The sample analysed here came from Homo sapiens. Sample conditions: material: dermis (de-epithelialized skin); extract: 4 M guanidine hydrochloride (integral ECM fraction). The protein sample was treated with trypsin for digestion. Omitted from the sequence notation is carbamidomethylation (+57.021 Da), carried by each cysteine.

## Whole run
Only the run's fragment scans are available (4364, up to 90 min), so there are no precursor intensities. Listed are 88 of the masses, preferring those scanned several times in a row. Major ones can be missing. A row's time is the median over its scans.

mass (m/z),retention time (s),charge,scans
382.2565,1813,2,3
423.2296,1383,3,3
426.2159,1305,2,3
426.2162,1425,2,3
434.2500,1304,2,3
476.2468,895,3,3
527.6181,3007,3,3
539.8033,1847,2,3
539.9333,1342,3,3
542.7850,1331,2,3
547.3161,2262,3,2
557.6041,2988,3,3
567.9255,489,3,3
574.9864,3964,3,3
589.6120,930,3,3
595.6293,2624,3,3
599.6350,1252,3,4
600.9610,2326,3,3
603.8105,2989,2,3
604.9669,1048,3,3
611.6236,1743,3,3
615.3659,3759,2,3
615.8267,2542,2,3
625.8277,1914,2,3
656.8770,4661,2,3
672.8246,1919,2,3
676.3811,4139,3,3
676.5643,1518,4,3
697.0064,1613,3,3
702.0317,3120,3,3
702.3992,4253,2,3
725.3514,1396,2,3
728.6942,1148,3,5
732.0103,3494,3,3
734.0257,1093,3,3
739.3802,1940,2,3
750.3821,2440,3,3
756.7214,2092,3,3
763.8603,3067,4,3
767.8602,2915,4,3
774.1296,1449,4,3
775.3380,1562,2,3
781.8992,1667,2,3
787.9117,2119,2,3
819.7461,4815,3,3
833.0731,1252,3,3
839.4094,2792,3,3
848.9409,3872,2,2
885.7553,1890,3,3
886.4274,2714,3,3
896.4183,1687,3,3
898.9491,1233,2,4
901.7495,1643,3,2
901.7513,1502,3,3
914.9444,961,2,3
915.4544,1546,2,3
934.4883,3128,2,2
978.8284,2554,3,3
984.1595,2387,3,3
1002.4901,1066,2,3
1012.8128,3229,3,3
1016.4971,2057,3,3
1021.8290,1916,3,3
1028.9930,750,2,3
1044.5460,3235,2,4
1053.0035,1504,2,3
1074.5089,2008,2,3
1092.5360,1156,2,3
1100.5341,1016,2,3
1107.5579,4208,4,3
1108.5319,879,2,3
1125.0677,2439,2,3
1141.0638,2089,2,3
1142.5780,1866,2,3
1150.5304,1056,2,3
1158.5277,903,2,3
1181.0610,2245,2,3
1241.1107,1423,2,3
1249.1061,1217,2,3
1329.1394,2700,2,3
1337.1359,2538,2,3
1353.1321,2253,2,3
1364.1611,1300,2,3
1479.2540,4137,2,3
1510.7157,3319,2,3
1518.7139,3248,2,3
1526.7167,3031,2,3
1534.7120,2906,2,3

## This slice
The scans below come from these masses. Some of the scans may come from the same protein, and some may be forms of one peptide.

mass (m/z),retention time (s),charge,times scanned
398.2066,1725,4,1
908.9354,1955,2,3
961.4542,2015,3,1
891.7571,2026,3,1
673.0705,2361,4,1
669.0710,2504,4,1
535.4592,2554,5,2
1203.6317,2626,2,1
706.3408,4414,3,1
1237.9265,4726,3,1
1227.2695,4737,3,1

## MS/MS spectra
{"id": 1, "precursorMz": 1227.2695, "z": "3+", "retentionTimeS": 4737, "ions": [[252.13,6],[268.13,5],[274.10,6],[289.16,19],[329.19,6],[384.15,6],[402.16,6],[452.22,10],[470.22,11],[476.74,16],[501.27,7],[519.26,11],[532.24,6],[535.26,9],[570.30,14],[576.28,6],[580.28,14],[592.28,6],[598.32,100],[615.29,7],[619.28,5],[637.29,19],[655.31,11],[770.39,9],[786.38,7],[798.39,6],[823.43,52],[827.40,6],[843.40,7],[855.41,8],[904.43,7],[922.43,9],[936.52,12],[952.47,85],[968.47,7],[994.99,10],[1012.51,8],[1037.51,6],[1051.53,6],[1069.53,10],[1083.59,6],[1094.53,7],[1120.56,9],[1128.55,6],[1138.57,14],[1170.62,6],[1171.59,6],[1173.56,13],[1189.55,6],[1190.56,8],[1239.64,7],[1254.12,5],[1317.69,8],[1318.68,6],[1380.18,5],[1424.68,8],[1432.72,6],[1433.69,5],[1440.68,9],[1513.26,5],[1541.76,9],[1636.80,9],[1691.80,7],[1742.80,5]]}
Fragment assignments: y4 501.27, y5 598.32, y7 823.43, y8 936.52, y9 1083.59, y10 1170.62, y11 1317.69, y12 1432.72, y14 1636.80, y18++ 994.99, y21++ 1120.56, y24++ 1254.12, y30++ 1513.26, y31++ 1541.76, b3 274.10, b5 402.16, b8 655.31, b11 922.43, b14 1173.56, b17 1440.68, b20 1691.80, b5-H2O 384.15, b7-H2O 580.28, b8-H2O 637.29, int GPP 252.13, int GPP(ox) 268.13, int PPQE 452.22, int PP(ox)GPPG 519.26
Call: TGDAGPVGPP(ox)GPPGPP(ox)GPPGPPSAGFDFSFLPQPPQEK - 0.20; else TGDAGPVGPP(ox)GPPGPPGPP(ox)GPPSAGFDFSFLPQPPQEK - 0.10
The peaks do not settle the modification site.
Source protein: Collagen alpha-1(I) chain (COL1A1, P02452), if the peptide is right

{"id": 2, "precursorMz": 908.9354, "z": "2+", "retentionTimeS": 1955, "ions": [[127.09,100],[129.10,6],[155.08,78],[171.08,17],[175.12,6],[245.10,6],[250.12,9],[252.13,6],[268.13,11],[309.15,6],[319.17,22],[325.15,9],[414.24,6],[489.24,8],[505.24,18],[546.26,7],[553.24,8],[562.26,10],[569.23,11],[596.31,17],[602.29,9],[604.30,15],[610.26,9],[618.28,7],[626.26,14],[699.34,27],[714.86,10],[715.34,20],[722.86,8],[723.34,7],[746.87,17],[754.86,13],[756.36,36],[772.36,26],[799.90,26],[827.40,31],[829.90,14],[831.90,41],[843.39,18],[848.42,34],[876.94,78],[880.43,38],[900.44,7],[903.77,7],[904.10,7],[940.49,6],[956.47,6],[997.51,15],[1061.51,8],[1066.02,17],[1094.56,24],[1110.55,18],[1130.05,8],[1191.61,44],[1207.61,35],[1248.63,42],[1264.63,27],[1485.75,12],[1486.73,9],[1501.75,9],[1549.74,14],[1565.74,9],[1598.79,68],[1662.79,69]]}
Fragment assignments: y1 175.12, y3 319.17, y5 505.24, y6 602.29, y7 699.34, y8 756.36, y9 827.40, y10 940.49, y11 997.51, y12 1094.56, y13 1191.61, y13++ 596.31, y14 1248.63, y16++ 754.86, y17 1565.74, y18 1662.79, y18++ 831.90, y19++ 880.43, b2 155.08, b3 252.13, b4 309.15, b6 569.23, b7 626.26, b12 1061.51, a2 127.09
Call: GPPGPM(diox)GPPGLAGPPGESGR - 0.90
Source protein: Collagen alpha-1(I) chain (COL1A1, P02452)

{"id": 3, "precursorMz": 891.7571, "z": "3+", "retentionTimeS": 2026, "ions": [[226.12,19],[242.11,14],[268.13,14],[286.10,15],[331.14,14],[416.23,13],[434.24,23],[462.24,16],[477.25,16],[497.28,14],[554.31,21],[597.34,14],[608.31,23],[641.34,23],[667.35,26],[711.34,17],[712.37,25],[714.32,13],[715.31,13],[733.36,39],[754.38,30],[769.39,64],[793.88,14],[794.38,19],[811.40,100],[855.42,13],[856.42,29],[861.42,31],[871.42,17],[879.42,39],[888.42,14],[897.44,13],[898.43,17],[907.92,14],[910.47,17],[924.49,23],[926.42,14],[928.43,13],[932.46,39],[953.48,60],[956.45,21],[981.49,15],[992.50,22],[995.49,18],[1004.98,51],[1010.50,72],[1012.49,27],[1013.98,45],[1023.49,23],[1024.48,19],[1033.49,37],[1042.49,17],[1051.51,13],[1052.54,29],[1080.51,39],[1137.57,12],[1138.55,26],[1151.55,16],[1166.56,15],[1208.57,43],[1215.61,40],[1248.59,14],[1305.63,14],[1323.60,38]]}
Fragment assignments: y5 497.28, y6 554.31, y7 641.34, y8 712.37, y9 769.39, y10 856.42, y11 953.48, y11++ 477.25, y12 1010.50, y13 1138.55, y16++ 711.34, y20++ 888.42, y23++ 1013.98, y24++ 1042.49, b5 462.24, b10 898.43, b11 995.49, y12-H2O 992.50, y20-H2O++ 879.42, y21-H2O++ 907.92, y22-H2O++ 956.45, y23-H2O++ 1004.98, y24-H2O++ 1033.49, b4-H2O 331.14, a5 434.24, int GPA 226.12, int GSP 242.11, int GPP(ox) 268.13
Call: GFSGLQGPPGPP(ox)GSPGEQGPSGASGPAGPR - 0.65; else GFSGLQGPPGPPGSP(ox)GEQGPSGASGPAGPR - 0.05
The peaks do not settle the modification site.
Source protein: Collagen alpha-1(I) chain (COL1A1, P02452), if the peptide is right

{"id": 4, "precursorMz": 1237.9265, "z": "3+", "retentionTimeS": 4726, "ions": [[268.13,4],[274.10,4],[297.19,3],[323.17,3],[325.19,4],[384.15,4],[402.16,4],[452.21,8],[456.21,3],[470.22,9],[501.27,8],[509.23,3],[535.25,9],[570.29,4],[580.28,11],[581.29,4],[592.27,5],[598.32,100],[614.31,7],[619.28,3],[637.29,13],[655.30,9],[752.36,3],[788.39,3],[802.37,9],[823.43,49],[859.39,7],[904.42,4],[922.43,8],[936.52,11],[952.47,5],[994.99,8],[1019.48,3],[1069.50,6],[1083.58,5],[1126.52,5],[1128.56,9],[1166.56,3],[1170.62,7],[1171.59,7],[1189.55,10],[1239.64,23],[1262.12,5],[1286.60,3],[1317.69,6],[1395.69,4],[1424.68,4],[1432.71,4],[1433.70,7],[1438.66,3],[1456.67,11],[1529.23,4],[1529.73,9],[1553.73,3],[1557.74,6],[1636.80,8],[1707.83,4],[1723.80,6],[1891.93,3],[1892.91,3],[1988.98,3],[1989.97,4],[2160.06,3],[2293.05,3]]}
Fragment assignments: y4 501.27, y5 598.32, y7 823.43, y8 936.52, y9 1083.58, y10 1170.62, y11 1317.69, y12 1432.71, y14 1636.80, y15 1707.83, y17 1891.93, y18 1988.98, y18++ 994.99, y21++ 1128.56, y24++ 1262.12, y30++ 1529.23, y31++ 1557.74, b3 274.10, b5 402.16, b8 655.30, b9 752.36, b11 922.43, b12 1019.48, b14 1189.55, b15 1286.60, b17 1456.67, b18 1553.73, b20 1723.80, y5-NH3 581.29, b5-H2O 384.15, b7-H2O 580.28, b8-H2O 637.29, b11-H2O 904.42, b17-H2O 1438.66, int GPP(ox) 268.13, int PQP 323.17, int AGPV 325.19, int PPQE 452.21, int PP(ox)GPP(ox)G 535.25, y30++ isotope 1529.73, y18 isotope 1989.97
Call: TGDAGPVGPP(ox)GPP(ox)GPP(ox)GPP(ox)GPPSAGFDFSFLPQPPQEK - 0.70
Source protein: Collagen alpha-1(I) chain (COL1A1, P02452), if the peptide is right

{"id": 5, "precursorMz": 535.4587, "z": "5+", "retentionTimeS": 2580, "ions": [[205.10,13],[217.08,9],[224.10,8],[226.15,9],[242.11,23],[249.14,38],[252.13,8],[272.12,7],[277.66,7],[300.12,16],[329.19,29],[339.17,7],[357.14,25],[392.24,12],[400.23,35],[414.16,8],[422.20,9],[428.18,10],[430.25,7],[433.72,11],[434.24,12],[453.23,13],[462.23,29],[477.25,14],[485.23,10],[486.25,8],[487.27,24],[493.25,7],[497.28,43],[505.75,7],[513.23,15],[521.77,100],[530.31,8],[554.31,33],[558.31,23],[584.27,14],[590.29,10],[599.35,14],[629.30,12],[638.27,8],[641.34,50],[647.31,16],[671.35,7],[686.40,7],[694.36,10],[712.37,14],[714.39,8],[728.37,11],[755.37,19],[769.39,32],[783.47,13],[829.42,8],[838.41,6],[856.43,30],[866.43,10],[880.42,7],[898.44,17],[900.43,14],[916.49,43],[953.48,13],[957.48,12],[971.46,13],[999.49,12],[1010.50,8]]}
Fragment assignments: y3 329.19, y4 400.23, y5 497.28, y5++ 249.14, y6 554.31, y6++ 277.66, y7 641.34, y8 712.37, y9 769.39, y10 856.43, y11 953.48, y11++ 477.25, y12 1010.50, y12++ 505.75, b2 205.10, b5 462.23, b6 590.29, b7 647.31, b10 898.44, y8-H2O 694.36, y10-H2O 838.41, b7-H2O 629.30, b10-H2O 880.42, a5 434.24, int PGS-H2O 224.10, int PGS 242.11, int GPP 252.13, int P(ox)GE 300.12, int PPGS 339.17, int P(ox)GEQ 428.18
Call: GFSGLQGPPGPPGSP(ox)GEQGPSGASGPAGPR - 0.35; else GFSGLQGPPGPP(ox)GSPGEQGPSGASGPAGPR - 0.35
The peaks do not settle the modification site.
Source protein: Collagen alpha-1(I) chain (COL1A1, P02452), if the peptide is right

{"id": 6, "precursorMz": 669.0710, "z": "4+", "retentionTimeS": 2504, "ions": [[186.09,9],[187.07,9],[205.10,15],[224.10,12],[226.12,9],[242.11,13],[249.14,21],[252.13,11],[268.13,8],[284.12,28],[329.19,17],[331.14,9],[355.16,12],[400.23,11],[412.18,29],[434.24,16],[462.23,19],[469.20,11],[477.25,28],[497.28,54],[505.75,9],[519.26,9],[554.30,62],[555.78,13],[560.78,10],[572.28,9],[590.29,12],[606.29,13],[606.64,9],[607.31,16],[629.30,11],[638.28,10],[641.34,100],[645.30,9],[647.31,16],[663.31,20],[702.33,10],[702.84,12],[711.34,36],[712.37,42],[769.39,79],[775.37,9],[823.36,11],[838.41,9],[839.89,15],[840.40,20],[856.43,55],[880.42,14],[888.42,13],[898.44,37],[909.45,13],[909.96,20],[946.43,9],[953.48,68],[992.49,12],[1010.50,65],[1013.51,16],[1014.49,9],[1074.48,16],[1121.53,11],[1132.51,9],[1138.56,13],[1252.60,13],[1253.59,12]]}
Fragment assignments: y3 329.19, y4 400.23, y5 497.28, y5++ 249.14, y6 554.30, y7 641.34, y8 712.37, y9 769.39, y10 856.43, y11 953.48, y11++ 477.25, y12 1010.50, y12++ 505.75, y13 1138.56, y16++ 711.34, y19++ 839.89, y20++ 888.42, b2 205.10, b5 462.23, b6 590.29, b7 647.31, b10 898.44, b14 1252.60, y10-H2O 838.41, y12-H2O 992.49, y13-NH3 1121.53, y13-H2O++ 560.78, y16-H2O++ 702.33, b4-H2O 331.14, b6-H2O 572.28, b7-H2O 629.30, b10-H2O 880.42, a5 434.24, int QG 186.09, int GE 187.07, int GSP-H2O 224.10, int GPA 226.12, int GSP 242.11, int GPP 252.13, int GPP(ox) 268.13, int PGE 284.12, int PP(ox)GS 355.16, int PGEQ 412.18, int PGEQG 469.20, int PPGPP(ox)G 519.26, y16-H2O++ isotope 702.84, y19++ isotope 840.40
Call: GFSGLQGPPGPP(ox)GSPGEQGPSGASGPAGPR - 0.70
Source protein: Collagen alpha-1(I) chain (COL1A1, P02452), if the peptide is right

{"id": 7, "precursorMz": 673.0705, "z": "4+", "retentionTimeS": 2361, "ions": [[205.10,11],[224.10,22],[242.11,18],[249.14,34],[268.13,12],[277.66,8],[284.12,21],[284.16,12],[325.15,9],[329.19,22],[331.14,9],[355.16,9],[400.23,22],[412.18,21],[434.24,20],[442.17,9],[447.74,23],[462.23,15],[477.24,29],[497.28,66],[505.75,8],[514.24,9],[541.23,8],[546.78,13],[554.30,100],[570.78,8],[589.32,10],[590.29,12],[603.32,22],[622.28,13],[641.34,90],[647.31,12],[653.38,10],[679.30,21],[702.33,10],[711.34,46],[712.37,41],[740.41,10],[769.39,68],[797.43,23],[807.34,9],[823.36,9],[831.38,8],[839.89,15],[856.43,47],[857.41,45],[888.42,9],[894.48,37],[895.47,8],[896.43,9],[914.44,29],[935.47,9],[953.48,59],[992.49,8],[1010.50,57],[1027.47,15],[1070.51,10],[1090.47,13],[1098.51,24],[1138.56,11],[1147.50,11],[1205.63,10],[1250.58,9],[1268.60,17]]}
Fragment assignments: y3 329.19, y4 400.23, y5 497.28, y5++ 249.14, y6 554.30, y6++ 277.66, y7 641.34, y8 712.37, y9 769.39, y10 856.43, y11 953.48, y11++ 477.24, y12 1010.50, y12++ 505.75, y13 1138.56, y16++ 711.34, y19++ 839.89, y20++ 888.42, b2 205.10, b5 462.23, b6 590.29, b7 647.31, b9 857.41, b10 914.44, b14 1268.60, y11-H2O 935.47, y12-H2O 992.49, y16-H2O++ 702.33, y19-NH3++ 831.38, b4-H2O 331.14, b10-H2O 896.43, b14-H2O 1250.58, a5 434.24, int GSP-H2O 224.10, int GSP 242.11, int GPP(ox) 268.13, int PGE 284.12, int GPP(ox)G 325.15, int PP(ox)GS 355.16, int PGEQ 412.18
Call: GFSGLQGPP(ox)GPP(ox)GSPGEQGPSGASGPAGPR - 0.70
Source protein: Collagen alpha-1(I) chain (COL1A1, P02452), if the peptide is right

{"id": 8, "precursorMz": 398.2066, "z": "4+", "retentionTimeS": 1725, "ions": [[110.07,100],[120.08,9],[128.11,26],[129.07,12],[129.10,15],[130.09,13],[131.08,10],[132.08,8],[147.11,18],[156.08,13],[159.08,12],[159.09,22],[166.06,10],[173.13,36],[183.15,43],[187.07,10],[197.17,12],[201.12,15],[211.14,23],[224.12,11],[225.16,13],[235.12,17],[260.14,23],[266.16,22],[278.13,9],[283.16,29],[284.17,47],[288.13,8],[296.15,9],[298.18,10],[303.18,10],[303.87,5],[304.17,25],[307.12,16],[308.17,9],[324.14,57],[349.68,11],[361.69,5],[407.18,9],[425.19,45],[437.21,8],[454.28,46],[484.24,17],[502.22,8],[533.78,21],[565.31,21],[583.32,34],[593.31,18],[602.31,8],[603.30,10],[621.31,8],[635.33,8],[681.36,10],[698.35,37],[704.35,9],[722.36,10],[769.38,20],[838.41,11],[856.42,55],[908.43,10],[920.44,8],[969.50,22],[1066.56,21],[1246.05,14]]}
Fragment assignments: y1 147.11, y2 284.17, y4 454.28, y5 583.32, y6 698.35, y6++ 349.68, y7 769.38, y8 856.42, y9 969.50, y10 1066.56, y10++ 533.78, y11++ 602.31, b2 201.12, b5 621.31, b13++ 722.36, y1-H2O 129.10, y1-NH3 130.09, y2-H2O 266.16, y5-H2O 565.31, y5-H2O++ 283.16, y8-H2O 838.41, y11-H2O++ 593.31, b5-H2O 603.30, a2 173.13, int SA-CO 131.08, int SA 159.08, int PL-CO 183.15, int AD 187.07, int PL 211.14, int HP 235.12, int TW-CO 260.14, int TW 288.13, int WH-CO 296.15, int PLS 298.18, int GLH 308.17, int WH 324.14, int TWH-H2O 407.18, int TWH 425.19, int EGLH 437.21, int PLSAD 484.24, imm. H 110.07, imm. W 159.09
Call: VTWHPLSADEGLHK - 0.99
Source protein: Collagen alpha-1(XIV) chain (COL14A1, Q05707)

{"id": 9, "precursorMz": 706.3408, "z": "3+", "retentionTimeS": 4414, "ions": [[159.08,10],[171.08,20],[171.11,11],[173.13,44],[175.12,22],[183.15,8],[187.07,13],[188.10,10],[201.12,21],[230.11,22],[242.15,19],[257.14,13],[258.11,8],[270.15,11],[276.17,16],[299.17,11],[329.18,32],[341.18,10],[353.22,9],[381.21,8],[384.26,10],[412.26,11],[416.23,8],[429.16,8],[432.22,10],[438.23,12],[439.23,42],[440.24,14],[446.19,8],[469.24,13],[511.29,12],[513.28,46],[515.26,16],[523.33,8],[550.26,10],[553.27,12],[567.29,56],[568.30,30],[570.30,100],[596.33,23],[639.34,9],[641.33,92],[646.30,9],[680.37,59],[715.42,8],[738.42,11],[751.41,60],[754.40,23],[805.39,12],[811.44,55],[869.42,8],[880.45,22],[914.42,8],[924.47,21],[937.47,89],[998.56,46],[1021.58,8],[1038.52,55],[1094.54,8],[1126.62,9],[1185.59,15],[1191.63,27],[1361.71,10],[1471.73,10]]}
Fragment assignments: y1 175.12, y2 276.17, y3 439.23, y4 567.29, y5 680.37, y6 751.41, y7 880.45, y8 937.47, y8++ 469.24, y9 1038.52, y10 1185.59, y14 1471.73, b2 201.12, b3 329.18, b4 515.26, b5 646.30, y4-NH3 550.26, y7-NH3++ 432.22, b9-H2O 914.42, a2 173.13, int GT 159.08, int GE 187.07, int LQ 242.15, int GEA 258.11
Call: SLQWMAGGTFTGEALQYTR - 0.99
Source protein: Collagen alpha-1(VI) chain (COL6A1, P12109)

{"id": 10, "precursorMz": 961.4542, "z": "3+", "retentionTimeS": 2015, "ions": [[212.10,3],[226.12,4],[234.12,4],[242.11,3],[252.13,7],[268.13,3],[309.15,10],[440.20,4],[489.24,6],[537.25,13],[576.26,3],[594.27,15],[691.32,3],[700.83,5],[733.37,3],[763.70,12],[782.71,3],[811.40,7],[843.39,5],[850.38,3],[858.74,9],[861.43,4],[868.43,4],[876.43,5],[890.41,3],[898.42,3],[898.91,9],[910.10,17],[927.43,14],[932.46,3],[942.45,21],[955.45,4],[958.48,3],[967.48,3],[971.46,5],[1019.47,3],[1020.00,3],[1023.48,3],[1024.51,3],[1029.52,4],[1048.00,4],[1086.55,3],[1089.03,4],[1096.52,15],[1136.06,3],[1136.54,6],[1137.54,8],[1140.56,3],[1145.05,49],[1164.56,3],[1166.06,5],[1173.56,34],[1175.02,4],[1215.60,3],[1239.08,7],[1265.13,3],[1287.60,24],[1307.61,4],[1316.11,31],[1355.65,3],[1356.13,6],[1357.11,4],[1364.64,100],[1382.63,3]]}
Against scan 2, this peptide measures about 1065.48 Da heavier. The peaks in common include that scan's b3 and b4. Shifted by that mass, divided by the ion's charge: scan 2's y16++ to 1287.60 (y28++ here), y18++ to 1364.64 (y30++ here).
Fragment assignments: y5 489.24, y9 843.39, y11 971.46, y15++ 700.83, y18++ 850.38, y19++ 898.91, y20++ 927.43, y22++ 1019.47, y23++ 1048.00, y24++ 1096.52, y25++ 1145.05, y26++ 1173.56, y27++ 1239.08, y28++ 1287.60, y29++ 1316.11, y30++ 1364.64, y30+++ 910.10, y31+++ 942.45, b3 252.13, b4 309.15, b6 537.25, b7 594.27, b8 691.32, b11 958.48, b12 1029.52, b13 1086.55, y15-H2O 1382.63, y19-NH3++ 890.41, y25-NH3++ 1136.54, y26-H2O++ 1164.56, y29-NH3++ 1307.61, y30-NH3++ 1356.13, b3-H2O 234.12, b7-H2O 576.26, precursor-H2O+++ 955.45, int AGP 226.12, int GPP(ox) 268.13, int PGPMG 440.20
Call: GPPGPMGPPGLAGPP(ox)GESGREGAPGAEGSP(ox)GR - 0.70
Source protein: Collagen alpha-1(I) chain (COL1A1, P02452), if the peptide is right

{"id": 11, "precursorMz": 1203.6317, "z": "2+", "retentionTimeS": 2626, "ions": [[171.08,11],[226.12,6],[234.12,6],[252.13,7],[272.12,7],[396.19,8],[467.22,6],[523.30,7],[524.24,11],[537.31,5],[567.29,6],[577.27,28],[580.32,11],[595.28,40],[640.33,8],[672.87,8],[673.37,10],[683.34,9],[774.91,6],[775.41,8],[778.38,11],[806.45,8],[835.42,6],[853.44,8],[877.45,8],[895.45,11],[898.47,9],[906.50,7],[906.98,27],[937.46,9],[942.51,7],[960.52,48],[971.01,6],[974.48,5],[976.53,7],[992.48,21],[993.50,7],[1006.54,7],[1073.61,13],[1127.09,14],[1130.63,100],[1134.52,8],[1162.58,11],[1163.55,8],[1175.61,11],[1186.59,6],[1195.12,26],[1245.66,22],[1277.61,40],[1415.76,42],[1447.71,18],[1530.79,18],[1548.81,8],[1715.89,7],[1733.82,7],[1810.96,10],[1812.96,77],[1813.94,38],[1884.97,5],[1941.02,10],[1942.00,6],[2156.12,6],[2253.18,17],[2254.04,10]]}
Fragment assignments: y5 523.30, y6 580.32, y10 960.52, y11 1073.61, y12 1130.63, y19++ 906.50, b3 252.13, b5 396.19, b6 467.22, b7 524.24, b8 595.28, b11 877.45, b12 992.48, b14 1162.58, b3-H2O 234.12, b8-H2O 577.27, a8 567.29, precursor-NH3++ 1195.12, int GAP 226.12
Call: GPPGSAGAPGKDGLNGLP(ox)GPIGPPGPR - 0.35; else GPPGSAGAPGKDGLNGLPGP(ox)IGPPGPR - 0.35
The peaks do not settle the modification site.
Source protein: Collagen alpha-1(I) chain (COL1A1, P02452), if the peptide is right

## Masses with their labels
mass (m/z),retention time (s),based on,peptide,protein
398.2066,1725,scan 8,VTWHPLSADEGLHK,COL14A1
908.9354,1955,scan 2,GPPGPM(diox)GPPGLAGPPGESGR,COL1A1
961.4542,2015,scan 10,GPPGPMGPPGLAGPP(ox)GESGREGAPGAEGSP(ox)GR (uncertain),"COL1A1, if the peptide is right"
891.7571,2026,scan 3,GFSGLQGPPGPP(ox)GSPGEQGPSGASGPAGPR (uncertain),"COL1A1, if the peptide is right"
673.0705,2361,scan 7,GFSGLQGPP(ox)GPP(ox)GSPGEQGPSGASGPAGPR (uncertain),"COL1A1, if the peptide is right"
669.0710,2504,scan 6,GFSGLQGPPGPP(ox)GSPGEQGPSGASGPAGPR (uncertain),"COL1A1, if the peptide is right"
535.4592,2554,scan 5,GFSGLQGPPGPPGSP(ox)GEQGPSGASGPAGPR (only a guess),"COL1A1, if the peptide is right"
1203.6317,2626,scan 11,GPPGSAGAPGKDGLNGLP(ox)GPIGPPGPR (only a guess),"COL1A1, if the peptide is right"
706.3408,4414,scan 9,SLQWMAGGTFTGEALQYTR,COL6A1
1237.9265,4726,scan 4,TGDAGPVGPP(ox)GPP(ox)GPP(ox)GPP(ox)GPPSAGFDFSFLPQPPQEK (uncertain),"COL1A1, if the peptide is right"
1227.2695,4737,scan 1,TGDAGPVGPP(ox)GPPGPP(ox)GPPGPPSAGFDFSFLPQPPQEK (only a guess),"COL1A1, if the peptide is right"